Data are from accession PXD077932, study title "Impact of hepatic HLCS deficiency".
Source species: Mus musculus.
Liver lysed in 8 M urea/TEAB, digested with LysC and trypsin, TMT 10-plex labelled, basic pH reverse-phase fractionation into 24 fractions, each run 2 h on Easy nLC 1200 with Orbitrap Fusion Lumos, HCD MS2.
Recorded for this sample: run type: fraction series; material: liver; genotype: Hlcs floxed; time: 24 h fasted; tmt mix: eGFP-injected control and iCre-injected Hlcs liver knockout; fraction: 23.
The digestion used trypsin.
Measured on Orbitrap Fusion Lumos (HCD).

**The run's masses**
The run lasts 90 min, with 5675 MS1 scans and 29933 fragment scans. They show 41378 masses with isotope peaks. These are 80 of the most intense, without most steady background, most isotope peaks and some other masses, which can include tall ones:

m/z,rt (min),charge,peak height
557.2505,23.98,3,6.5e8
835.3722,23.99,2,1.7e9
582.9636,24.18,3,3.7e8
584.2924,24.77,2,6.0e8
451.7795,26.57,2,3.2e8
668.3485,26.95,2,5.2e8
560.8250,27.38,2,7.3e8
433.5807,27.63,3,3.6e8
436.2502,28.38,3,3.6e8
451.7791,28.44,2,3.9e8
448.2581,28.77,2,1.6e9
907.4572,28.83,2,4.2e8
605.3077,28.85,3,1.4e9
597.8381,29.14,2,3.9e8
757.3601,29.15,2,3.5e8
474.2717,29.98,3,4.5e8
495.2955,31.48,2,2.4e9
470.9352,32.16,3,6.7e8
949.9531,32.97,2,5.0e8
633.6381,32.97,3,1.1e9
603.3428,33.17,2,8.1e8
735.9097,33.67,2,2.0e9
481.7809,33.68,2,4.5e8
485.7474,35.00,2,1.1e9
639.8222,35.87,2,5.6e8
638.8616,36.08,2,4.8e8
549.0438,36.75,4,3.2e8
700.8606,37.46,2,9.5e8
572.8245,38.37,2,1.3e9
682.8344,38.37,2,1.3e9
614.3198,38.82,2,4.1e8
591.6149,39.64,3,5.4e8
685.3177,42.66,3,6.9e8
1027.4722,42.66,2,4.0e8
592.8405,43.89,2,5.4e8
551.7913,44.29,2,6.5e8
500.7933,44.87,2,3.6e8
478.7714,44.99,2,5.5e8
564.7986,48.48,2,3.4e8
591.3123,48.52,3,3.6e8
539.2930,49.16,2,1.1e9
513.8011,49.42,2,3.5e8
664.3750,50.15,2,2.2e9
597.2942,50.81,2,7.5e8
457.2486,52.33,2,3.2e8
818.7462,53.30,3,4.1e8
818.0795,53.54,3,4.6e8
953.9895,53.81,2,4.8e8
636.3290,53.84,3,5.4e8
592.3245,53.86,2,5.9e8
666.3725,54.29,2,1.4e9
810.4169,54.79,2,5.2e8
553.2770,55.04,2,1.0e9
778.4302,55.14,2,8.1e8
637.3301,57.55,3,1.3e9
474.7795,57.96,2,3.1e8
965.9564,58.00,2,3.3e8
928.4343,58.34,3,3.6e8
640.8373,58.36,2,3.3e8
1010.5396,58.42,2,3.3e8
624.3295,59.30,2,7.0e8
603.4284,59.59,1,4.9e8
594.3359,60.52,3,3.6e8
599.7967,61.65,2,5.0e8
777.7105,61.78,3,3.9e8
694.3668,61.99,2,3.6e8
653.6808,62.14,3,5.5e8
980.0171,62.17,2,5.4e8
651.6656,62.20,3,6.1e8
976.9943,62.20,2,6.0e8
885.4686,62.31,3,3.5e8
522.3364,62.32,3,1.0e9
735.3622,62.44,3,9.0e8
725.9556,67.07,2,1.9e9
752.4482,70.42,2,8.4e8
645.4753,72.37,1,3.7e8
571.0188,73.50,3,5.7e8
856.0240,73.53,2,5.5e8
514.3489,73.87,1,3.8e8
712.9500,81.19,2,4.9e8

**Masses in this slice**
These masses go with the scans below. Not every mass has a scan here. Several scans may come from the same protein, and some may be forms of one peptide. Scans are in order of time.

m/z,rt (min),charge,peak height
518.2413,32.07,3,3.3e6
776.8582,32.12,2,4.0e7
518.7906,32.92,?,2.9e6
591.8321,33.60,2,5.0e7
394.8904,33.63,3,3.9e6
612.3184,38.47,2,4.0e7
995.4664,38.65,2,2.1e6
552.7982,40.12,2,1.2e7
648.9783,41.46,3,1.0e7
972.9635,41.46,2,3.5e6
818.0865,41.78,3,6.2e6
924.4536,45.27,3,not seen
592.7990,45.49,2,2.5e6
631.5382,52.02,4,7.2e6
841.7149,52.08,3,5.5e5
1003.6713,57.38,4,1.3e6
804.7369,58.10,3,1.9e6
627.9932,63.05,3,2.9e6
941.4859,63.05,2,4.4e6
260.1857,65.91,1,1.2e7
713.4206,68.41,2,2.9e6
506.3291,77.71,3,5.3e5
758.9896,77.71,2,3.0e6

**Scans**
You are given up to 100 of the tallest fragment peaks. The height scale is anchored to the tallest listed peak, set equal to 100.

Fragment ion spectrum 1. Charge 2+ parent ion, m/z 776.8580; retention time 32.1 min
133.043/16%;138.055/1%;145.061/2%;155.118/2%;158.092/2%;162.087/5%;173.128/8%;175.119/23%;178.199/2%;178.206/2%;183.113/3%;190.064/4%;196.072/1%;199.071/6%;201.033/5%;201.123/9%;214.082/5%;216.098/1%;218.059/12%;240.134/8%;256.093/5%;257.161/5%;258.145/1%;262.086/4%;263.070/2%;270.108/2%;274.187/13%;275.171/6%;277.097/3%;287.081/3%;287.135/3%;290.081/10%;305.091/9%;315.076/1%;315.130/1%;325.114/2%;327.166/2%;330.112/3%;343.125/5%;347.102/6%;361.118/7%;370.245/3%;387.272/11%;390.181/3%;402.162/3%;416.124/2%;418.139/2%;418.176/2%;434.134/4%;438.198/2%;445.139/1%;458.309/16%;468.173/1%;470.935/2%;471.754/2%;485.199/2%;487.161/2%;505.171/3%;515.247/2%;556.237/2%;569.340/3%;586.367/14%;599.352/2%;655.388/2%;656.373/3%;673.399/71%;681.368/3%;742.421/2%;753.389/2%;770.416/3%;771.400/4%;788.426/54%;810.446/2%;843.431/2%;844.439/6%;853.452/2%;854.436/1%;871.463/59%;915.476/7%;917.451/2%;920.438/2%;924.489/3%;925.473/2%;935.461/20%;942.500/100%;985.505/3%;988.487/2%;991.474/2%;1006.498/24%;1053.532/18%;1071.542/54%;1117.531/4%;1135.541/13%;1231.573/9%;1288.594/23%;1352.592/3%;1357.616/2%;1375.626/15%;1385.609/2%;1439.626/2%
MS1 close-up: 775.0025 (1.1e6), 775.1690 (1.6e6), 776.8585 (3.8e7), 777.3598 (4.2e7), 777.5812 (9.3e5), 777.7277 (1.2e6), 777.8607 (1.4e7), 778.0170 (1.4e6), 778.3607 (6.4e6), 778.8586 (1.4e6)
Suggested sequence: LSGC[Carbamidomethyl]EAM[Oxidation]DSQALVR
Confidence in the match: very strong
From: Acylcarnitine hydrolase (Ces2c, Q91WG0)
Peak labels: y_9-CH4SO+ at 942.500 | y_6+ at 673.399 | y_8-CH4SO+ at 871.463 | y_7+ at 788.426 | y_10-CH4SO+ at 1071.542 | y_9+ at 1006.498 | y_12-CH4SO+ at 1288.594 | y_1+ at 175.119 | y_8+ at 935.461 | imm(C(cam)) at 133.043 | y_4+ at 458.309 | y_13-CH4SO+ at 1375.626 | y_5+ at 586.367 | y_10+ at 1135.541 | y_2+ at 274.187 | y_3+ at 387.272 | int SGC[Carbamidomethyl] at 305.091 | y_11-CH4SO+ at 1231.573 | b_2+ at 201.123 | b_3-H2O+ at 240.134 | a_2+ at 173.128 | int C[Carbamidomethyl]EA at 361.118 | int GC[Carbamidomethyl]E at 347.102 | y_2-NH3+ at 257.161 | y_10-H2O+ at 1117.531 | int SGC[Carbamidomethyl]E at 434.134 | y_7-NH3+ at 771.400 | int DSQA at 402.162 | a_4+ at 390.181 | y_7-H2O+ at 770.416 | b_2-H2O+ at 183.113 | y_5-NH3+ at 569.340 | int SGC[Carbamidomethyl]-H2O at 287.081 | y_12+ at 1352.592 | y_6-NH3+ at 656.373 | y_3-NH3+ at 370.245 | int SQA at 287.135 | y_1-NH3+ at 158.092 | int GC[Carbamidomethyl]EA at 418.139 | b_4+ at 418.176 | y_8-H2O+ at 917.451 | y_13+ at 1439.626 | y_9-H2O+ at 988.487 | y_6-H2O+ at 655.388 | b_3+ at 258.145

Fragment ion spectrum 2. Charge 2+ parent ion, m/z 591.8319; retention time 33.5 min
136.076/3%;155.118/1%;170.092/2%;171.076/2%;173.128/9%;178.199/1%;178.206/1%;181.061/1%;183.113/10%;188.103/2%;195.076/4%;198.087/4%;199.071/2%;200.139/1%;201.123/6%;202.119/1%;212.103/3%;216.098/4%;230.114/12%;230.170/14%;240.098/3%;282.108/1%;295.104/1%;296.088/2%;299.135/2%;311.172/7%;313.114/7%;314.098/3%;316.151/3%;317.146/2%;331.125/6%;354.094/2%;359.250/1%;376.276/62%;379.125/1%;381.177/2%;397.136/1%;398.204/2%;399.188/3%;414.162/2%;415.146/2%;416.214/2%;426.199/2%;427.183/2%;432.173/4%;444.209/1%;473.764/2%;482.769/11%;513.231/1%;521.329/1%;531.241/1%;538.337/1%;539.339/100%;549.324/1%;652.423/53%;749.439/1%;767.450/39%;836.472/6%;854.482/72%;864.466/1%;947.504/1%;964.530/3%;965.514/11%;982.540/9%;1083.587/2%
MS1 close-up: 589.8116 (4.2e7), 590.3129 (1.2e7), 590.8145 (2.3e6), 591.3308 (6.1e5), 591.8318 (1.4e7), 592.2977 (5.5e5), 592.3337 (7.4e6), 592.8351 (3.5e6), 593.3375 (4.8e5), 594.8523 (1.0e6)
Suggested sequence: VTQSDLYK[TMT6plex]
Confidence in the match: very strong
From: Tumor protein D54 (Tpd52l2, Q9CYZ2)
Peak labels: y_2+ at 539.339 | y_5+ at 854.482 | y_1+ at 376.276 | y_3+ at 652.423 | y_4+ at 767.450 | cleaved tag at 230.170 | int TQ at 230.114 | y_6-NH3+ at 965.514 | y_6-H2O++ at 482.769 | b_2-H2O+ at 183.113 | y_6+ at 982.540 | a_2+ at 173.128 | int QSD-H2O at 313.114 | b_3-H2O+ at 311.172 | b_2+ at 201.123 | int QSD at 331.125 | y_5-H2O+ at 836.472 | int TQSD at 432.173 | int QS at 216.098 | int QS-H2O at 198.087 | int SDL at 316.151 | b_4-NH3+ at 399.188 | imm(Y) at 136.076 | int TQ-H2O at 212.103 | y_6-H2O+ at 964.530 | int QS-CO at 188.103 | int TQS at 317.146 | b_4-H2O+ at 398.204 | y_7+ at 1083.587 | b_4+ at 416.214 | int TQS-H2O at 299.135 | b_5-H2O+ at 513.231 | y_1-NH3+ at 359.250 | y_4-H2O+ at 749.439 | b_5+ at 531.241 | y_2-H2O+ at 521.329 | int QSDL at 444.209 | int TQ-CO at 202.119

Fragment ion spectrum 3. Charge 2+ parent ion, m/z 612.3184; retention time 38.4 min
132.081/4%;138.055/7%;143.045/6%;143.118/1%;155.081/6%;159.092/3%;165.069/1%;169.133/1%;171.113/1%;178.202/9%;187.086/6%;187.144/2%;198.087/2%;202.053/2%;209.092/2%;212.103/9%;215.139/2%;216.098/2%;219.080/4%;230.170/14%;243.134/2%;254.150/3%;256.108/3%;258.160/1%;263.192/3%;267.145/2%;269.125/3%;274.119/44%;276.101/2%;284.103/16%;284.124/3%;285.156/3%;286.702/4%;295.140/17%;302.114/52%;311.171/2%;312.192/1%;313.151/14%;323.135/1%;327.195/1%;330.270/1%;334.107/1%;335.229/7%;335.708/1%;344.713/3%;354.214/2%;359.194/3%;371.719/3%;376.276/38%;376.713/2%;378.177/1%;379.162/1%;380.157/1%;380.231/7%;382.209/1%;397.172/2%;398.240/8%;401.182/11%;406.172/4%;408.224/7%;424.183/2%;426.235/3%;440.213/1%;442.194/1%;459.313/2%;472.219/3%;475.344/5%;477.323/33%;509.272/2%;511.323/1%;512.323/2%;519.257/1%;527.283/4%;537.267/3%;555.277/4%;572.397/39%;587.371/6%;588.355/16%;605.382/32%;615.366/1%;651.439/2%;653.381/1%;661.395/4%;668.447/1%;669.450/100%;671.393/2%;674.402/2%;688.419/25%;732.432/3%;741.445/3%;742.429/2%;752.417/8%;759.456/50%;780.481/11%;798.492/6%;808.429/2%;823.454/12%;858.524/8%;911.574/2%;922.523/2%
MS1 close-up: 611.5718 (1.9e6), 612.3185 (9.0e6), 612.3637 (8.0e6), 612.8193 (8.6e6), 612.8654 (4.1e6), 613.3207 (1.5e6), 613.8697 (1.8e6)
Suggested sequence: DWVAM[Oxidation]QTK[TMT6plex]
Confidence in the match: very strong
From: Cytochrome c oxidase subunit 4 isoform 1, mitochondrial (Cox4i1, P19783)
Peak labels: b_2+ at 302.114 | y_5-CH4SO+ at 759.456 | a_2+ at 274.119 | y_1+ at 376.276 | y_2+ at 477.323 | y_3+ at 605.382 | y_4-CH4SO+ at 688.419 | y_3-NH3+ at 588.355 | b_2-H2O+ at 284.103 | cleaved tag at 230.170 | y_5+ at 823.454 | b_3+ at 401.182 | y_6-CH4SO+ at 858.524 | y_4+ at 752.417 | y_3-H2O+ at 587.371 | b_4+ at 472.219 | y_4-CH4SO++ at 344.713 | imm(W) at 159.092 | y_2-H2O+ at 459.313 | y_4++ at 376.713 | y_6+ at 922.523

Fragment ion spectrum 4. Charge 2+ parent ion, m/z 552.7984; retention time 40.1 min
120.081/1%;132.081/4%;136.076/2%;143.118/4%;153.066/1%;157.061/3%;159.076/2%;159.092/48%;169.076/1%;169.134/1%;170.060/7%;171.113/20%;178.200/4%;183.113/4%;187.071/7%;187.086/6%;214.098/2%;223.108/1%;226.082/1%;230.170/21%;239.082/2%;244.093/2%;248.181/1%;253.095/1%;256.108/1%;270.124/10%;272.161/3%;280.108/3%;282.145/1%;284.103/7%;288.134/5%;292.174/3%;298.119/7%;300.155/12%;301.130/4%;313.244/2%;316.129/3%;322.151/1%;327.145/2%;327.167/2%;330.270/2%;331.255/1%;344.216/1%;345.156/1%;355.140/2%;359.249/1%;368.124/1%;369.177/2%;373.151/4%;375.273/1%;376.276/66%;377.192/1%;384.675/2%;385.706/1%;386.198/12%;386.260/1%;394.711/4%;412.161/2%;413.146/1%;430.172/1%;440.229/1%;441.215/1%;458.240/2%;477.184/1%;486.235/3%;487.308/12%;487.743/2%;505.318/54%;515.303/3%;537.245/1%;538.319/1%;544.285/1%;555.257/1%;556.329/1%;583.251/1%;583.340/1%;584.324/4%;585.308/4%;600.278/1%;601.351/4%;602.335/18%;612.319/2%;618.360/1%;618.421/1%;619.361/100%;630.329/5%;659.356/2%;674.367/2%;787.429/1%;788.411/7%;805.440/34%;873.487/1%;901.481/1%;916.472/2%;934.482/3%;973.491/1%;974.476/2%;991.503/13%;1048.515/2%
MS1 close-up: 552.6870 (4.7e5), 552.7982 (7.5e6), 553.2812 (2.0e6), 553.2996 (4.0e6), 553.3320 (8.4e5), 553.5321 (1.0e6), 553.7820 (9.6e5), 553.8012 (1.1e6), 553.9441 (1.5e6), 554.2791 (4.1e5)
Suggested sequence: LGEWNEK[TMT6plex]
Confidence in the match: very strong
From: Tumor protein D54 (Tpd52l2, Q9CYZ2)
Peak labels: y_3+ at 619.361 | y_1+ at 376.276 | y_2+ at 505.318 | imm(W) at 159.092 | y_4+ at 805.440 | cleaved tag at 230.170 | b_2+ at 171.113 | y_3-NH3+ at 602.335 | y_6+ at 991.503 | b_3+ at 300.155 | y_2-H2O+ at 487.308 | int GE at 187.071 | y_4-NH3+ at 788.411 | int EW-H2O at 298.119 | int EW-CO at 288.134 | int WN at 301.130 | y_4-NH3++ at 394.711 | y_3-H2O+ at 601.351 | a_2+ at 143.118 | int GEW at 373.151 | int EW at 316.129 | y_5+ at 934.482 | b_4+ at 486.235 | a_3+ at 272.161 | y_5-H2O+ at 916.472 | a_4+ at 458.240 | y_6-NH3+ at 974.476 | int NE at 244.093 | int GE-CO at 159.076 | y_6-NH3++ at 487.743 | int GEW-H2O at 355.140 | int EWN-H2O at 412.161 | int EWN at 430.172 | y_4-H2O+ at 787.429 | y_6-H2O+ at 973.491 | int NE-H2O at 226.082 | b_5+ at 600.278 | parent-NH3++ at 544.285 | b_3-H2O+ at 282.145 | b_5-NH3+ at 583.251 | y_1-NH3+ at 359.249

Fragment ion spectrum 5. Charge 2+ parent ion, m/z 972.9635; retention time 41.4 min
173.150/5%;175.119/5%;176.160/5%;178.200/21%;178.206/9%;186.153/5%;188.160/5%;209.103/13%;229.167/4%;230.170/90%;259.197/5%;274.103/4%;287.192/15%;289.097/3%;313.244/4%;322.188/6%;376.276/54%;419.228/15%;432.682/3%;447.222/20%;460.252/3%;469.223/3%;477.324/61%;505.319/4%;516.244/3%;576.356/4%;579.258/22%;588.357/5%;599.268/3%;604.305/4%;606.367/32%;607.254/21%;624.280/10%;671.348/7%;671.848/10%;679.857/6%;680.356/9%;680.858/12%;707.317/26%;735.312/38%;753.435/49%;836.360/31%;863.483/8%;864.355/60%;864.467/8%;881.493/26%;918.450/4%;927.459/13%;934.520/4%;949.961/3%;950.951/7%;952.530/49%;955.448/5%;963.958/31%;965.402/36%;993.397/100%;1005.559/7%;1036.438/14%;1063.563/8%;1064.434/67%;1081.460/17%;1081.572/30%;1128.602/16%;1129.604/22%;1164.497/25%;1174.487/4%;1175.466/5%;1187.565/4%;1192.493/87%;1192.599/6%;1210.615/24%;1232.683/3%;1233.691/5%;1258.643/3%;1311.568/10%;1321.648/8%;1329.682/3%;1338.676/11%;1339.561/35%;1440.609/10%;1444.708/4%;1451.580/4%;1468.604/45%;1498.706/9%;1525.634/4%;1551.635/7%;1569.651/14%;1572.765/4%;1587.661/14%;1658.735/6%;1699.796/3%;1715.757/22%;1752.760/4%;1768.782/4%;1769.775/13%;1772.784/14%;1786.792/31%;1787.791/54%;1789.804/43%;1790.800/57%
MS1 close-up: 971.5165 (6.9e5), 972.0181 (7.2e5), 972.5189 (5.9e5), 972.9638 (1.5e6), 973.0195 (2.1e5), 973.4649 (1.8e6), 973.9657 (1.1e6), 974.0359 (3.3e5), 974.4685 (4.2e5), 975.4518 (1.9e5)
Suggested sequence: [TMT6plex]-GC[Carbamidomethyl]C[Carbamidomethyl]QEEAQFETK[TMT6plex]
Confidence in the match: very strong
From: Selenoprotein F (Selenof, Q9ERR7)
Peak labels: b_6+ at 993.397 | cleaved tag at 230.170 | b_8+ at 1192.493 | b_7+ at 1064.434 | y_2+ at 477.324 | b_5+ at 864.355 | y_1+ at 376.276 | y_4+ at 753.435 | y_6+ at 952.530 | b_10+ at 1468.604 | b_4+ at 735.312 | a_6+ at 965.402 | b_9+ at 1339.561 | y_3+ at 606.367 | parent-H2O++ at 963.958 | a_5+ at 836.360 | y_7+ at 1081.572 | a_4+ at 707.317 | y_5+ at 881.493 | a_8+ at 1164.497 | y_8+ at 1210.615 | a_3+ at 579.258 | b_3+ at 607.254 | b_2+ at 447.222 | a_2+ at 419.228 | b_1+ at 287.192 | b_11+ at 1569.651 | a_7+ at 1036.438 | y_9+ at 1338.676 | a_9+ at 1311.568 | a_10+ at 1440.609 | y_10+ at 1498.706 | y_5-NH3+ at 864.467 | y_5-H2O+ at 863.483 | y_7-H2O+ at 1063.563 | y_9-NH3+ at 1321.648 | b_11-H2O+ at 1551.635 | y_8-H2O+ at 1192.599 | y_11+ at 1658.735 | b_8-NH3+ at 1175.466 | y_3-H2O+ at 588.357 | a_1+ at 259.197 | b_10-NH3+ at 1451.580 | b_8-H2O+ at 1174.487 | y_6-H2O+ at 934.520 | int C[Carbamidomethyl]Q at 289.097

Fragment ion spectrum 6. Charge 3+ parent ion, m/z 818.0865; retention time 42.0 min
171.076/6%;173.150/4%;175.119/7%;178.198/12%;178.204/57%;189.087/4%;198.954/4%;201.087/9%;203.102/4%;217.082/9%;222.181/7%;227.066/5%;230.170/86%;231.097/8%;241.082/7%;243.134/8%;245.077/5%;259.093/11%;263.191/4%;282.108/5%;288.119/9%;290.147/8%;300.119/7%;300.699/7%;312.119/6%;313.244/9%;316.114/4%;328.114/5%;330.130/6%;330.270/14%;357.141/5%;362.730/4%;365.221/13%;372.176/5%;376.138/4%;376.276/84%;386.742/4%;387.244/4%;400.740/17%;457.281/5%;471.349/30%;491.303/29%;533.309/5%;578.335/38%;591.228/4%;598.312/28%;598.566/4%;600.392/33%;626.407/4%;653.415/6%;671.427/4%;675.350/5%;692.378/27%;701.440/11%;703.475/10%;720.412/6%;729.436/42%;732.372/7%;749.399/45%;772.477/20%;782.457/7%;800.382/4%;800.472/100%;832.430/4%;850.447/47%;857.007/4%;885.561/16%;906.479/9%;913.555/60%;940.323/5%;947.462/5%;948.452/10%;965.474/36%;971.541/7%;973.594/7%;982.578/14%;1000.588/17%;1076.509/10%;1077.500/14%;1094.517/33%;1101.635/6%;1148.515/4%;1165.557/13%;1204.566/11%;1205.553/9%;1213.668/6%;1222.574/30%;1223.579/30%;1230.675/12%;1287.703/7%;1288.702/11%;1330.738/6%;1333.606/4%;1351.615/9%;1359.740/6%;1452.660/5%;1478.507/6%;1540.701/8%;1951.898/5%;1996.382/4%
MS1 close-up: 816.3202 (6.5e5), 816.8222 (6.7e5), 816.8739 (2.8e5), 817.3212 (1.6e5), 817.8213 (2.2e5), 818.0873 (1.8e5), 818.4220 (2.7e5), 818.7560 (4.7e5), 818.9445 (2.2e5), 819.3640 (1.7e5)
Suggested sequence: K[TMT6plex]LEEALSTEGAEDTGNSDK[TMT6plex]
Confidence in the match: moderate
Competing matches: [TMT6plex]-KLEEALSTEGAEDTGNSDK[TMT6plex] [very weak]
From: Protein phosphatase 1G (Ppm1g, Q61074)
Peak labels for the leading candidate: b_5+ at 800.472 | cleaved tag at 230.170 | y_1+ at 376.276 | b_6+ at 913.555 | y_6+ at 850.447 | y_5+ at 749.399 | b_4+ at 729.436 | y_3+ at 578.335 | y_7+ at 965.474 | b_3+ at 600.392 | y_8+ at 1094.517 | b_2+ at 471.349 | y_10+ 13C at 1223.579 | y_10+ at 1222.574 | y_2+ at 491.303 | y_4+ at 692.378 | a_5+ at 772.477 | b_7+ at 1000.588 | b_5++ at 400.740 | a_6+ at 885.561 | b_7-H2O+ at 982.578 | a_1+ at 330.270 | b_4++ at 365.221 | y_9+ at 1165.557 | b_9+ at 1230.675 | a_4+ at 701.440 | b_10+ 13C at 1288.702 | y_10-H2O+ at 1204.566 | int EE at 259.093 | y_7-NH3+ at 948.452 | y_8-H2O+ at 1076.509 | int DT at 217.082 | int TEG at 288.119 | y_11+ at 1351.615 | y_10-NH3+ at 1205.553 | int EA at 201.087 | int TE at 231.097 | int LE at 243.134 | b_10+ at 1287.703 | y_5-NH3+ at 732.372 | int EE-H2O at 241.082 | b_5-H2O+ at 782.457 | b_3++ at 300.699 | int EEA at 330.130 | int EEA-H2O at 312.119 | b_8+ at 1101.635 | int ST-H2O at 171.076 | b_6++ at 457.281 | int ED-H2O at 227.066 | y_4-NH3+ at 675.350 | y_12+ at 1452.660 | int LEE at 372.176 | int ED at 245.077 | y_7-H2O+ at 947.462 | y_6-H2O+ at 832.430 | y_11-H2O+ at 1333.606 | int AED at 316.114 | int TE-CO at 203.102 | int ST at 189.087

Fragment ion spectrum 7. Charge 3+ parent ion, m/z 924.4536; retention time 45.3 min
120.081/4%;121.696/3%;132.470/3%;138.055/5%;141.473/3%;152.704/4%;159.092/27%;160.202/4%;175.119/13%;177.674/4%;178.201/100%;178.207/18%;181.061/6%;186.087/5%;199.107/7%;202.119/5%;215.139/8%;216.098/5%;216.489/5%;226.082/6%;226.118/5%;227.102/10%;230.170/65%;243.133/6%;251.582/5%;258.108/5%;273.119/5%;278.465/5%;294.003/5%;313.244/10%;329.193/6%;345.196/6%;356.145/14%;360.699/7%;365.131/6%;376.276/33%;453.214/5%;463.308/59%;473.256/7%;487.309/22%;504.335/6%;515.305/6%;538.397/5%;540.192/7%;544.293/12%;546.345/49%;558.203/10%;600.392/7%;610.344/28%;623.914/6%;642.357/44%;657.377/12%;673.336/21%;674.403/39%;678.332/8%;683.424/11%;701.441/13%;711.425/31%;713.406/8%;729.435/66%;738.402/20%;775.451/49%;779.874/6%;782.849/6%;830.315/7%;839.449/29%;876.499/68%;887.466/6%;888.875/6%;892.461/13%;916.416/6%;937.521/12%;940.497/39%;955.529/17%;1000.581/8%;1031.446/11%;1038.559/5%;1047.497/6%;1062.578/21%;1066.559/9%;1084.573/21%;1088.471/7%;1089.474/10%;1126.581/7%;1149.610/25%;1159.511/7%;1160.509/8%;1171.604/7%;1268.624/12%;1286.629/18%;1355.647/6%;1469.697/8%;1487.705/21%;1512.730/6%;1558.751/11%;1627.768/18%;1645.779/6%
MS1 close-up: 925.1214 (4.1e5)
Suggested sequence: ELEK[TMT6plex]PEESDSNASWTTQM[Oxidation]SK[TMT6plex]
Confidence in the match: very strong
From: E3 ubiquitin-protein ligase RNF213 (Rnf213, E9Q555)
Peak labels: y_6-CH4SO+ at 876.499 | b_4+ at 729.435 | cleaved tag at 230.170 | y_2+ at 463.308 | y_5-CH4SO+ at 775.451 | y_3-CH4SO+ at 546.345 | y_4-CH4SO+ at 674.403 | y_6+ at 940.497 | y_1+ at 376.276 | b_4-H2O+ at 711.425 | y_5+ at 839.449 | y_3+ at 610.344 | imm(W) at 159.092 | y_8-CH4SO+ at 1149.610 | y_7-CH4SO+ at 1062.578 | b_11+ at 1487.705 | b_7+ at 1084.573 | y_4+ at 738.402 | b_13-H2O+ at 1627.768 | b_9+ at 1286.629 | b_6+ at 955.529 | int PEE at 356.145 | a_4+ at 701.441 | b_9-H2O+ at 1268.624 | b_6-H2O+ at 937.521 | b_12+ at 1558.751 | int PEESD at 558.203 | b_7-H2O+ at 1066.559 | b_11-H2O+ at 1469.697 | a_2+ at 215.139 | int EK[TMT6plex]PE at 713.406 | b_10-H2O++ at 678.332 | b_8+ at 1171.604 | int LEK[TMT6plex] at 600.392 | y_7+ at 1126.581 | y_4-H2O++ at 360.699 | b_13+ at 1645.779 | b_10-H2O+ at 1355.647 | b_12++ at 779.874 | b_2+ at 243.133 | int SNA at 273.119

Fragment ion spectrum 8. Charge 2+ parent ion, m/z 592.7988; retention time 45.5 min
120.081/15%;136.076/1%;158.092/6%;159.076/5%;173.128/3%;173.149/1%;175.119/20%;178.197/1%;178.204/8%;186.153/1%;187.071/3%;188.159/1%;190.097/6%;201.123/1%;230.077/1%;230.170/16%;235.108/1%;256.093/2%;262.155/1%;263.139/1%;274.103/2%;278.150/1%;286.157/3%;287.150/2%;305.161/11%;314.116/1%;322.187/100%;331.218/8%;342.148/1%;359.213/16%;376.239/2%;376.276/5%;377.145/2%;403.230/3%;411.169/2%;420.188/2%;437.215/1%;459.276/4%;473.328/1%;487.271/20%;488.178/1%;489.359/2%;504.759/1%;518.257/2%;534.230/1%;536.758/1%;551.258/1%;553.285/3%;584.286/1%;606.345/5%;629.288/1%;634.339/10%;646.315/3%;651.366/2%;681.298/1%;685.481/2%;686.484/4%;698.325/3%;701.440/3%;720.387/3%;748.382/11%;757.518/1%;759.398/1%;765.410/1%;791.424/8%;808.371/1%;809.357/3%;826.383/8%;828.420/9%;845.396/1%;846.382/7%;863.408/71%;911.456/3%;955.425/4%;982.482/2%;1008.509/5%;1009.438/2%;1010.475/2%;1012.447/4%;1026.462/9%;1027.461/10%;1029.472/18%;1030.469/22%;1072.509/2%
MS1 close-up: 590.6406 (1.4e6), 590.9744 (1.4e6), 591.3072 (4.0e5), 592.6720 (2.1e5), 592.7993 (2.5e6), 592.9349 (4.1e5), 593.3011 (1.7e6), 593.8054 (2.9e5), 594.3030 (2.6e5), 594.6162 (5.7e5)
Suggested sequence: [TMT6plex]-EQFNDFR
Confidence in the match: very strong
From: Reticulocalbin-1 (Rcn1, Q05186)
Peak labels: y_2+ at 322.187 | b_5+ at 863.408 | y_1+ at 175.119 | b_2+ at 487.271 | b_1+ at 359.213 | cleaved tag at 230.170 | imm(F) at 120.081 | b_4+ at 748.382 | y_2-NH3+ at 305.161 | b_3+ at 634.339 | a_1+ at 331.218 | y_6+ at 826.383 | b_5-NH3+ at 846.382 | y_1-NH3+ at 158.092 | a_3+ at 606.345 | a_2+ at 459.276 | a_4+ at 720.387 | y_6-NH3+ at 809.357 | y_5+ at 698.325 | int FND at 377.145 | y_3-NH3+ at 420.188 | a_6+ at 982.482 | b_6+ at 1010.475 | parent-NH3++ at 584.286 | y_4-NH3+ at 534.230 | b_5-H2O+ at 845.396 | y_5-NH3+ at 681.298 | y_4+ at 551.258 | y_3+ at 437.215 | int ND at 230.077 | y_6-H2O+ at 808.371

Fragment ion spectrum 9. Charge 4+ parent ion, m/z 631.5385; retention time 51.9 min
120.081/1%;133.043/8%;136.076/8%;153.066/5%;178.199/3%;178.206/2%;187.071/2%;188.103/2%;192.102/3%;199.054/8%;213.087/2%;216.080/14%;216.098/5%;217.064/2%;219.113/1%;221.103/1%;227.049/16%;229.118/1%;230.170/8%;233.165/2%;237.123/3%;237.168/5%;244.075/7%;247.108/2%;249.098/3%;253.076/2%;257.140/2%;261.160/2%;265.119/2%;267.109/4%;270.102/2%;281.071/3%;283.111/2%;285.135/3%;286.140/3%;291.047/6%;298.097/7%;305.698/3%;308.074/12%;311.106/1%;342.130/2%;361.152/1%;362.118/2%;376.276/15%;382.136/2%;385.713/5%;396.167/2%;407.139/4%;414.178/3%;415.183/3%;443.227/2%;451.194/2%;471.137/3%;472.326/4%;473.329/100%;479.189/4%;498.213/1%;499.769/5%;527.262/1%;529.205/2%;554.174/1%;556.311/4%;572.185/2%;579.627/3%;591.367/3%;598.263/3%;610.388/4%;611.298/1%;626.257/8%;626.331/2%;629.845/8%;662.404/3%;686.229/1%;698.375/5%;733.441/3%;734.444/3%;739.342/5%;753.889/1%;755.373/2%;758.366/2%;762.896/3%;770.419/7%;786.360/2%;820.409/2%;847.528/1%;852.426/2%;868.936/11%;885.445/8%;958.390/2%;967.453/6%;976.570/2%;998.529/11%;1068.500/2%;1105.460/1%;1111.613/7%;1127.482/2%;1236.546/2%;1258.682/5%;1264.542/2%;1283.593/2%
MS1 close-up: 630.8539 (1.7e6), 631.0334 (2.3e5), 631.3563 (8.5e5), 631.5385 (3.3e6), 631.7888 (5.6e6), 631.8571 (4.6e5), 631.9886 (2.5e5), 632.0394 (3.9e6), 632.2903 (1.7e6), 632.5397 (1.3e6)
Suggested sequence: C[Carbamidomethyl]M[Oxidation]YTNTPDEHFILDC[Carbamidomethyl]HPK[TMT6plex]
Confidence in the match: very strong
From: Peroxisomal sarcosine oxidase (Pipox, Q9D826)
Peak labels: y_2+ at 473.329 | y_1+ at 376.276 | b_2+ at 308.074 | y_6+ at 998.529 | y_12++ at 868.936 | y_5+ at 885.445 | int PDEHF at 626.257 | y_8++ at 629.845 | cleaved tag at 230.170 | imm(Y) at 136.076 | a_1+ at 133.043 | y_4+ at 770.419 | b_2-CH4SO+ at 244.075 | y_7+ at 1111.613 | int C[Carbamidomethyl]H at 298.097 | y_4++ at 385.713 | y_9++ at 698.375 | y_2++ at 237.168 | int TN at 216.098 | y_8+ at 1258.682 | y_6++ at 499.769 | int PDEHFI at 739.342 | y_3+ at 610.388 | int PDEH at 479.189 | int EH at 267.109 | y_7++ at 556.311 | b_3-CH4SO+ at 407.139 | y_12+++ at 579.627 | int EHF at 414.178 | y_10++ at 762.896 | int YT-CO at 237.123 | b_3+ at 471.137 | y_3++ at 305.698 | int EH-H2O at 249.098 | int HF at 285.135 | int C[Carbamidomethyl]H-CO at 270.102 | int YT at 265.119 | int PD at 213.087 | int FI-CO at 233.165 | int PDE at 342.130 | y_11++ at 820.409 | int TN-CO at 188.103 | int FI at 261.160 | int DEH at 382.136 | int EHF-H2O at 396.167 | int YT-H2O at 247.108 | int HF-CO at 257.140 | int DEHF at 529.205 | int M[Oxidation]Y-CO at 283.111 | y_5++ at 443.227 | b_4+ at 572.185 | imm(F) at 120.081 | b_4-H2O+ at 554.174 | y_10-H2O++ at 753.889 | int LD at 229.118 | int EHFI at 527.262 | int M[Oxidation]Y at 311.106 | b_5+ at 686.229

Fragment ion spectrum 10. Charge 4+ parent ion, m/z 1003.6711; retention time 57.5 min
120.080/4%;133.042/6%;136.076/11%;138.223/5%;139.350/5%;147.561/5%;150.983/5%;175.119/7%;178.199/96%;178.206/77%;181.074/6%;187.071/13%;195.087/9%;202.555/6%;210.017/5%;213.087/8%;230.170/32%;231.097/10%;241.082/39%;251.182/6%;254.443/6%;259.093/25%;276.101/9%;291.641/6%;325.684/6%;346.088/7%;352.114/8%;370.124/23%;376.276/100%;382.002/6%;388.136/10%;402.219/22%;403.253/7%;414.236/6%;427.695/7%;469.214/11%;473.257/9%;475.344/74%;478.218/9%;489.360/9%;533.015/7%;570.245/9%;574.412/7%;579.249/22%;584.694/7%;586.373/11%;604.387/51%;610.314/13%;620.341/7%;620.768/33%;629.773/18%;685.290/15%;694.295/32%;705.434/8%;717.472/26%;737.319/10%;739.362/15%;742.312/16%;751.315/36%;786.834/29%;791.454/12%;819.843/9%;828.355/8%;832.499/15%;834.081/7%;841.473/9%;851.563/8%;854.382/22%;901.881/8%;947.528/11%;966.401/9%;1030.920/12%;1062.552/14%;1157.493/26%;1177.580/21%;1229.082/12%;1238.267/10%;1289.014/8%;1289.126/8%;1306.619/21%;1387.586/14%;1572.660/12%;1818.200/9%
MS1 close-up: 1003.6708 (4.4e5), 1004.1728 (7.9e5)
Suggested sequence: unknown

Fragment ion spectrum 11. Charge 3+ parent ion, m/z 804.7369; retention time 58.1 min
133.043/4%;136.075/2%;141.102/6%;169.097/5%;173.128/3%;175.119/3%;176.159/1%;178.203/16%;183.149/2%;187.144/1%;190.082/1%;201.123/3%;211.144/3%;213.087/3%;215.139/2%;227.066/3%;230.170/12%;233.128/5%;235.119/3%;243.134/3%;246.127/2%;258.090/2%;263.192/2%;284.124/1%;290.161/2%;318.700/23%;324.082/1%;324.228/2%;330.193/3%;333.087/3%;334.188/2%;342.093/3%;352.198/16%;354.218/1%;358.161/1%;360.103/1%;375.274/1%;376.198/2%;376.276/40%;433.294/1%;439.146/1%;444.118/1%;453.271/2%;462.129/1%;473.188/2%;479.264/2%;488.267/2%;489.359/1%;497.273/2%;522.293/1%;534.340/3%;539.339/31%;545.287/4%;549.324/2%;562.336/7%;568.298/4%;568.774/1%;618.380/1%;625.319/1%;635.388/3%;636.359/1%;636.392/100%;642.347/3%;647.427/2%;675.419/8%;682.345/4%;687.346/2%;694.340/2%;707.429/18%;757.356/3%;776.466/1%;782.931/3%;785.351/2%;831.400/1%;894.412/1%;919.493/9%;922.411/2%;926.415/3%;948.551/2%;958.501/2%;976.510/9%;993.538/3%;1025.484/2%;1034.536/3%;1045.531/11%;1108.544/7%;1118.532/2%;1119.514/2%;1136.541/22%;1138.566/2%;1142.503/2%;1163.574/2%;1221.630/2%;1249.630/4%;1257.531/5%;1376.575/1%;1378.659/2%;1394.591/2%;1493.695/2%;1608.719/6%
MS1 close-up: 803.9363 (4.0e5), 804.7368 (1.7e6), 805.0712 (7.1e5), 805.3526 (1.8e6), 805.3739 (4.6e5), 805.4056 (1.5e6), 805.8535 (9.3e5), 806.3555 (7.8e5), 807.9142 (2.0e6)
Suggested sequence: TLHPLLEDGC[Carbamidomethyl]IEDDPAPYK[TMT6plex]
Confidence in the match: very strong
From: E3 ubiquitin-protein ligase RNF213 (Rnf213, E9Q555)
Peak labels: y_3+ at 636.392 | y_1+ at 376.276 | y_2+ at 539.339 | y_3++ at 318.700 | b_10+ at 1136.541 | y_4+ at 707.429 | b_3+ at 352.198 | cleaved tag at 230.170 | b_9+ at 976.510 | b_8+ at 919.493 | b_6+ at 675.419 | b_5+ at 562.336 | a_10+ at 1108.544 | b_14+ at 1608.719 | int PA-CO at 141.102 | int PA at 169.097 | b_11+ at 1249.630 | int PLLED at 568.298 | imm(C(cam)) at 133.043 | int PL at 211.144 | int EDD-H2O at 342.093 | int HP at 235.119 | a_5+ at 534.340 | y_7+ at 1034.536 | int DGC[Carbamidomethyl] at 333.087 | int DP at 213.087 | int LE at 243.134 | int PLL at 324.228 | int PL-CO at 183.149 | int PLLE at 453.271 | b_3-H2O+ at 334.188 | b_2+ at 215.139 | b_12+ at 1378.659 | a_11+ at 1221.630 | a_6+ at 647.427 | y_8+ at 1163.574 | int IEDD at 473.188 | imm(Y) at 136.075 | b_13+ at 1493.695 | b_9-H2O+ at 958.501 | b_10-H2O+ at 1118.532 | a_2+ at 187.144 | int EDD at 360.103 | int EDGC[Carbamidomethyl] at 462.129 | y_3-H2O+ at 618.380 | b_10++ at 568.774 | int LED at 358.161 | int DPA at 284.124 | b_11++ at 625.319 | y_4++ at 354.218

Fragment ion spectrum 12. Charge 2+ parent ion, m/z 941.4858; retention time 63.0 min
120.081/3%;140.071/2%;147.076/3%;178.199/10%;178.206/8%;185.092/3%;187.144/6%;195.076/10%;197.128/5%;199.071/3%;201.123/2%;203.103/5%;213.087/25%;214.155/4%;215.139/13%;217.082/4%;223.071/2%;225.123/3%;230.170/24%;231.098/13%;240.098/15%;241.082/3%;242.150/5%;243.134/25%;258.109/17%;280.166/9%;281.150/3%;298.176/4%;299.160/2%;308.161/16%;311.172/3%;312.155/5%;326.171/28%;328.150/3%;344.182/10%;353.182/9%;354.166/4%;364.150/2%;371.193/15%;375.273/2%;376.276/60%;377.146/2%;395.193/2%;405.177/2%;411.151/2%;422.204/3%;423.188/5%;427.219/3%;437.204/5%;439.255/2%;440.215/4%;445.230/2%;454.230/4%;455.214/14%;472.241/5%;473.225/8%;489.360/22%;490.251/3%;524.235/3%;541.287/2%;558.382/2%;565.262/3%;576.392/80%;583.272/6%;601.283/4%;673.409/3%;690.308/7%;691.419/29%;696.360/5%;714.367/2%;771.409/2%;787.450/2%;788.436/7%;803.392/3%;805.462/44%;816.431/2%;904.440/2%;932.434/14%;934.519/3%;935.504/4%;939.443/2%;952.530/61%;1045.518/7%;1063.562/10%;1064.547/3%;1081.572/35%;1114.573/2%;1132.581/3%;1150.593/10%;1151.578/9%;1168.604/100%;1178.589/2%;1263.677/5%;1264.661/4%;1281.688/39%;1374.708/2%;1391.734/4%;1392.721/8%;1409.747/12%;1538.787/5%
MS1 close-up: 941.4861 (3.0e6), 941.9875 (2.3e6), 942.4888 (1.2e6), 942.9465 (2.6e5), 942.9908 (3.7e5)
Suggested sequence: ETLEQLSEFNDSLK[TMT6plex]
Confidence in the match: very strong
From: Protein LZIC (Lzic, Q8K3C3)
Peak labels: y_8+ at 1168.604 | y_3+ at 576.392 | y_6+ at 952.530 | y_1+ at 376.276 | y_5+ at 805.462 | y_9+ at 1281.688 | y_7+ at 1081.572 | y_4+ at 691.419 | b_3-H2O+ at 326.171 | b_2-H2O+ at 213.087 | int LE at 243.134 | cleaved tag at 230.170 | y_2+ at 489.360 | int EQ at 258.109 | int LEQ at 371.193 | int EQ-H2O at 240.098 | b_4-H2O+ at 455.214 | int TL at 215.139 | b_2+ at 231.098 | y_10+ at 1409.747 | b_3+ at 344.182 | y_8-H2O+ at 1150.593 | y_7-H2O+ at 1063.562 | y_8-NH3+ at 1151.578 | int LEQ-H2O at 353.182 | y_10-NH3+ at 1392.721 | b_4+ at 473.225 | y_5-NH3+ at 788.436 | b_5-H2O+ at 583.272 | int TL-CO at 187.144 | int QL at 242.150 | y_9-H2O+ at 1263.677 | a_2+ at 203.103 | y_11+ at 1538.787 | b_6-H2O+ at 696.360 | int TLEQ at 472.241 | int TL-H2O at 197.128 | y_6-NH3+ at 935.504 | y_10-H2O+ at 1391.734 | int SE at 217.082 | y_9-NH3+ at 1264.661 | int QL-CO at 214.155 | b_5+ at 601.283 | y_4-H2O+ at 673.409 | imm(F) at 120.081 | y_6-H2O+ at 934.519 | y_7-NH3+ at 1064.547 | int LE-H2O at 225.123 | int SE-H2O at 199.071 | y_5-H2O+ at 787.450 | b_6+ at 714.367 | y_3-H2O+ at 558.382 | int LS at 201.123 | int SEF at 364.150 | a_4+ at 445.230 | int FND at 377.146 | y_7++ at 541.287

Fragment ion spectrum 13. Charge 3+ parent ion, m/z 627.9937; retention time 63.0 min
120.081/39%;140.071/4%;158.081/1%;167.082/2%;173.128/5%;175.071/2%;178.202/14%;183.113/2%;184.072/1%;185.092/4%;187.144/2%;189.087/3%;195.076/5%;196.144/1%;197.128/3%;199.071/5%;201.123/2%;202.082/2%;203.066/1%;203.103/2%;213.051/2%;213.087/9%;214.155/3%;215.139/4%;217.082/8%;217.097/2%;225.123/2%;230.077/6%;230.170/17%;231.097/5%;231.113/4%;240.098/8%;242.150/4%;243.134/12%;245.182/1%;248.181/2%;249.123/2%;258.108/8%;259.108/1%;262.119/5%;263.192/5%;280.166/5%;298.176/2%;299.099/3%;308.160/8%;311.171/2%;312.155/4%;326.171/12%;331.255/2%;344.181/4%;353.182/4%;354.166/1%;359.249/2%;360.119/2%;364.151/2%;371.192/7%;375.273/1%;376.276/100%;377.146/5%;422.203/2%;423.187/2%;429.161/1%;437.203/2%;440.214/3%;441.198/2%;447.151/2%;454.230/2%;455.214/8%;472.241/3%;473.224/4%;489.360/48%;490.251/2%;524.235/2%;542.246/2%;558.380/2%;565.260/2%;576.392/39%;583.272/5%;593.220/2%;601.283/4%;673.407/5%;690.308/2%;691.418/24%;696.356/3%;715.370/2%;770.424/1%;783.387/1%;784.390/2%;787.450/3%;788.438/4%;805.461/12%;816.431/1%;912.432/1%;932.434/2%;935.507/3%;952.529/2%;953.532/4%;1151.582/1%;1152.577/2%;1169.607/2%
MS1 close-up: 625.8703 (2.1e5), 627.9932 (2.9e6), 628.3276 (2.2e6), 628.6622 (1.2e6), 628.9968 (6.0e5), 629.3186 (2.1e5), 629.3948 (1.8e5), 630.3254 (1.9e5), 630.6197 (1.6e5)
The same neutral mass as scan 12, in a different charge state and at about the same time. Recurring here: that scan's b_4+, b_5+, y_1+, y_2+, y_3+, y_4+, y_5+ and y_6+.
Suggested sequence: ETLEQLSEFNDSLK[TMT6plex]
Confidence in the match: very strong
From: Protein LZIC (Lzic, Q8K3C3)
Peak labels: y_1+ at 376.276 | y_2+ at 489.360 | imm(F) at 120.081 | y_3+ at 576.392 | y_4+ at 691.418 | cleaved tag at 230.170 | y_5+ at 805.461 | b_3-H2O+ at 326.171 | int LE at 243.134 | b_2-H2O+ at 213.087 | int EQ at 258.108 | int EQ-H2O at 240.098 | int SE at 217.082 | b_4-H2O+ at 455.214 | int LEQ at 371.192 | int ND at 230.077 | int SE-H2O at 199.071 | int LS-CO at 173.128 | b_2+ at 231.097 | y_4-H2O+ at 673.407 | int FN at 262.119 | b_5-H2O+ at 583.272 | int FND at 377.146 | int TL at 215.139 | y_5-NH3+ at 788.438 | b_3+ at 344.181 | b_4+ at 473.224 | int LEQ-H2O at 353.182 | b_5+ at 601.283 | int QL at 242.150 | b_6-H2O+ at 696.356 | int SE-CO at 189.087 | y_6-NH3+ at 935.507 | y_5-H2O+ at 787.450 | int TLEQ at 472.241 | int QL-CO at 214.155 | int TL-H2O at 197.128 | y_6+ at 952.529 | int TL-CO at 187.144 | a_2+ at 203.103 | y_3-H2O+ at 558.380 | int LE-H2O at 225.123 | int ND-CO at 202.082 | int LS-H2O at 183.113 | int LS at 201.123 | y_1-NH3+ at 359.249 | int DS-CO at 175.071 | int SEF at 364.151 | y_8-NH3+ 13C at 1152.577 | b_7-H2O+ at 783.387 | int DS at 203.066 | y_8-NH3+ at 1151.582 | y_2++ at 245.182 | b_8-H2O+ at 912.432

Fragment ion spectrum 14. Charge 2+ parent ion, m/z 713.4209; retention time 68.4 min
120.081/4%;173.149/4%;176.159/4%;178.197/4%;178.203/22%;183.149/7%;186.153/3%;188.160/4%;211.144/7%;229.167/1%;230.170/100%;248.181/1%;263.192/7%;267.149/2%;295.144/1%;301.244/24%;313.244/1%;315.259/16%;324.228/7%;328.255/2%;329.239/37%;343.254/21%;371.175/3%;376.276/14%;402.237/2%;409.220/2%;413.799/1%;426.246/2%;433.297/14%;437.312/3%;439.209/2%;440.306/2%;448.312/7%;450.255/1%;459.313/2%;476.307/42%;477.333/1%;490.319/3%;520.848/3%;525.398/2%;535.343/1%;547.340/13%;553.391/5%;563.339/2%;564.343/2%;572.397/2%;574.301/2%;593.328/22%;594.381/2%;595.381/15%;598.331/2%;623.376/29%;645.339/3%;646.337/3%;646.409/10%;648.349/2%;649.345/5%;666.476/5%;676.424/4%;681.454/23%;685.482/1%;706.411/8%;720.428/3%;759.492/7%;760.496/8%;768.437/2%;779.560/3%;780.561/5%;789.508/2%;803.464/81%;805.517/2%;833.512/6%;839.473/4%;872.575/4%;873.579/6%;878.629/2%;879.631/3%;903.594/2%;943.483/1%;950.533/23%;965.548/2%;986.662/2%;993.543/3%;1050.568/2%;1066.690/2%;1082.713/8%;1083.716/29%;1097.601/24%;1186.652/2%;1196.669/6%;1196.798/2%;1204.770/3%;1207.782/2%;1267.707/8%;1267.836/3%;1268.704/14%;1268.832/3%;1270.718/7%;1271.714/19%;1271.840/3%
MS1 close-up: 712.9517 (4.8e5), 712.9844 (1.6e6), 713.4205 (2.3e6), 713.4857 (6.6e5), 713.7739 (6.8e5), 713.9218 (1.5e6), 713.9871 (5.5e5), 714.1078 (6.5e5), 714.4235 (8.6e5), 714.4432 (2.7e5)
Suggested sequence: [TMT6plex]-VFFPLC[Carbamidomethyl]GK[TMT6plex]
Confidence in the match: very strong
From: Thiopurine S-methyltransferase (Tpmt, O55060)
Peak labels: cleaved tag at 230.170 | y_5+ at 803.464 | b_2+ at 476.307 | b_1+ at 329.239 | b_3+ at 623.376 | a_1+ at 301.244 | y_7+ at 1097.601 | y_6+ at 950.533 | y_3+ at 593.328 | a_3+ at 595.381 | y_2+ at 433.297 | y_1+ at 376.276 | y_4+ at 706.411 | int PL at 211.144 | int PL-CO at 183.149 | a_2+ at 448.312 | b_5+ at 833.512 | imm(F) at 120.081 | b_6+ at 993.543 | int PLC[Carbamidomethyl] at 371.175 | b_4+ at 720.428 | a_6+ at 965.548 | y_5++ at 402.237 | int FF-CO at 267.149 | b_7+ at 1050.568 | a_5+ at 805.517 | int FF at 295.144

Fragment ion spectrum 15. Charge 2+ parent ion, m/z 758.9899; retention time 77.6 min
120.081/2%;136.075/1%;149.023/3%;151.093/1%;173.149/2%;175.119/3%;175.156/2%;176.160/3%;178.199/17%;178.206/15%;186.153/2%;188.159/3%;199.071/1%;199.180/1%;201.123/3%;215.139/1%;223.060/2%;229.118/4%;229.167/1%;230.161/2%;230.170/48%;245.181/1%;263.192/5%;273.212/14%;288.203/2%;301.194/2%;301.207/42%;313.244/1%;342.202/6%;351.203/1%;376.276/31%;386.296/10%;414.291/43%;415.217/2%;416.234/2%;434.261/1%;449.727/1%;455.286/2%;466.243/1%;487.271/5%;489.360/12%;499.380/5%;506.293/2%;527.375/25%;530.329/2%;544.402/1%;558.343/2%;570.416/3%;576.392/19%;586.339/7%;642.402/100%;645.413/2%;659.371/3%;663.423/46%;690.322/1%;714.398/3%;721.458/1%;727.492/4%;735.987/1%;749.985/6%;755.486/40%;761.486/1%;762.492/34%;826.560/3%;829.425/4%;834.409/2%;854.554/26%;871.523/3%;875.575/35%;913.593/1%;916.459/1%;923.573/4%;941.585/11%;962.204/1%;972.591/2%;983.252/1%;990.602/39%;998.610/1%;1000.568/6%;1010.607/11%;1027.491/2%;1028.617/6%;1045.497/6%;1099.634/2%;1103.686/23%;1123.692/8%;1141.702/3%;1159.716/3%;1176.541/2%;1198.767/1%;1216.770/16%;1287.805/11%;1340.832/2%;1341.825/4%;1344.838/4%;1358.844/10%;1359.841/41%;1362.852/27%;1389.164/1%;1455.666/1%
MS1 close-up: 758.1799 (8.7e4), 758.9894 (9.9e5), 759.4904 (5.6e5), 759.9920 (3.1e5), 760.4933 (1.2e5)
Suggested sequence: [TMT6plex]-ALIDIVSSLK[TMT6plex]
Confidence in the match: very strong
From: Acyl-CoA 6-desaturase (Fads2, Q9Z0R9)
Peak labels: b_4+ at 642.402 | cleaved tag at 230.170 | y_4+ at 663.423 | b_2+ at 414.291 | b_1+ at 301.207 | b_5+ at 755.486 | y_7+ at 990.602 | y_6+ at 875.575 | y_5+ at 762.492 | y_1+ at 376.276 | b_6+ at 854.554 | b_3+ at 527.375 | y_8+ at 1103.686 | y_3+ at 576.392 | y_9+ at 1216.770 | a_1+ at 273.212 | y_2+ at 489.360 | b_7+ at 941.585 | b_8-H2O+ at 1010.607 | a_2+ at 386.296 | b_9-H2O+ at 1123.692 | parent-H2O++ at 749.985 | int LID at 342.202 | b_8+ at 1028.617 | a_3+ at 499.380 | a_5+ at 727.492 | b_7-H2O+ at 923.573 | int ID at 229.118 | a_6+ at 826.560 | b_9+ at 1141.702 | int SL at 201.123 | y_4-H2O+ at 645.413 | int DIVS at 415.217 | y_7-H2O+ at 972.591 | int LIDI at 455.286 | y_9-H2O+ at 1198.767 | a_7+ at 913.593

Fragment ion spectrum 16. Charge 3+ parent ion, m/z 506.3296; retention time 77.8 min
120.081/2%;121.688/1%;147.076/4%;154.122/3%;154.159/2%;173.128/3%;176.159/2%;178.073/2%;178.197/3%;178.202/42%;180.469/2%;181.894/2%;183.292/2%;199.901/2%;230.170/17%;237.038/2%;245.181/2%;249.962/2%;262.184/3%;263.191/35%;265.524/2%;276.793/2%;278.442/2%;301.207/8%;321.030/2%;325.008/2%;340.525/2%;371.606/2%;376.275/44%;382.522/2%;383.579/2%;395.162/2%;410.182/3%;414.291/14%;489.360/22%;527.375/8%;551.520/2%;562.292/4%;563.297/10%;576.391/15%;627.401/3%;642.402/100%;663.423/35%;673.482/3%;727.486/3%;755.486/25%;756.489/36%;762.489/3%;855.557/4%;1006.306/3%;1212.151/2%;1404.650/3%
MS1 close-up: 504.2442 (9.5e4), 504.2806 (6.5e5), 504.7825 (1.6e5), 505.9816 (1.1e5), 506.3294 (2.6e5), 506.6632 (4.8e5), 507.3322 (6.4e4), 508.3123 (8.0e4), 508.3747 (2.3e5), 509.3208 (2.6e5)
The same neutral mass as scan 15, at another charge and at about the same time. Shared peaks include that scan's b_3+, b_4+, b_5+, y_1+, y_2+, y_3+, y_4+ and y_5+.
Suggested sequence: [TMT6plex]-ALIDIVSSLK[TMT6plex]
Confidence in the match: very strong
From: Acyl-CoA 6-desaturase (Fads2, Q9Z0R9)
Peak labels: b_4+ at 642.402 | y_1+ at 376.275 | y_4+ at 663.423 | b_5+ at 755.486 | y_2+ at 489.360 | cleaved tag at 230.170 | y_3+ at 576.391 | b_2+ at 414.291 | b_3+ at 527.375 | b_1+ at 301.207 | y_5+ at 762.489 | a_5+ at 727.486 | y_2++ at 245.181

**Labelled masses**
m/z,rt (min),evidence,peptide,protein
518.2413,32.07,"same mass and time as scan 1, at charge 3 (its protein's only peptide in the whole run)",LSGC[Carbamidomethyl]EAM[Oxidation]DSQALVR,Ces2c (rests on one peptide)
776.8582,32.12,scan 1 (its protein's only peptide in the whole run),LSGC[Carbamidomethyl]EAM[Oxidation]DSQALVR,Ces2c (rests on one peptide)
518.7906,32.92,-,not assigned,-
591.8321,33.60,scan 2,VTQSDLYK[TMT6plex],Tpd52l2
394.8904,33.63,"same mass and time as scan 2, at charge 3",VTQSDLYK[TMT6plex],Tpd52l2
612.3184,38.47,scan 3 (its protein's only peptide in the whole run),DWVAM[Oxidation]QTK[TMT6plex],Cox4i1 (rests on one peptide)
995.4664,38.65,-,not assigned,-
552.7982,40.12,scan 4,LGEWNEK[TMT6plex],Tpd52l2
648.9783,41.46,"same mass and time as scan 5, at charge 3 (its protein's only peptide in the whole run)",[TMT6plex]-GC[Carbamidomethyl]C[Carbamidomethyl]QEEAQFETK[TMT6plex],Selenof (rests on one peptide)
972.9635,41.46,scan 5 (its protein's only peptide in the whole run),[TMT6plex]-GC[Carbamidomethyl]C[Carbamidomethyl]QEEAQFETK[TMT6plex],Selenof (rests on one peptide)
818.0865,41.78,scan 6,K[TMT6plex]LEEALSTEGAEDTGNSDK[TMT6plex] (site uncertain),Ppm1g
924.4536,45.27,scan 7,ELEK[TMT6plex]PEESDSNASWTTQM[Oxidation]SK[TMT6plex],Rnf213
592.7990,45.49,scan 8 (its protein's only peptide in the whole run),[TMT6plex]-EQFNDFR,Rcn1 (rests on one peptide)
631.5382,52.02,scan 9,C[Carbamidomethyl]M[Oxidation]YTNTPDEHFILDC[Carbamidomethyl]HPK[TMT6plex],Pipox
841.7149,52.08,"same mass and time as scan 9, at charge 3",C[Carbamidomethyl]M[Oxidation]YTNTPDEHFILDC[Carbamidomethyl]HPK[TMT6plex],Pipox
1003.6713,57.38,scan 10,not assigned,-
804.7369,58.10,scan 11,TLHPLLEDGC[Carbamidomethyl]IEDDPAPYK[TMT6plex],Rnf213
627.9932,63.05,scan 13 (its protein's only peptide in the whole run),ETLEQLSEFNDSLK[TMT6plex],Lzic (rests on one peptide)
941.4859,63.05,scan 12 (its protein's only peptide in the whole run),ETLEQLSEFNDSLK[TMT6plex],Lzic (rests on one peptide)
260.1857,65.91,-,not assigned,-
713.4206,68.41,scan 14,[TMT6plex]-VFFPLC[Carbamidomethyl]GK[TMT6plex],Tpmt
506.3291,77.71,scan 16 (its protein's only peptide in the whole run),[TMT6plex]-ALIDIVSSLK[TMT6plex],Fads2 (rests on one peptide)
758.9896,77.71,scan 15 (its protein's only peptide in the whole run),[TMT6plex]-ALIDIVSSLK[TMT6plex],Fads2 (rests on one peptide)

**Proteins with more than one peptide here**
- Scans 2 and 4: 2 peptides of Tumor protein D54 (Tpd52l2, Q9CYZ2). These scans cover residues 113-127 of its 220 residues.
- Scans 7 and 11: 2 peptides of E3 ubiquitin-protein ligase RNF213 (Rnf213, E9Q555). These scans cover residues 72-91 and 2820-2838 of its 5148 residues.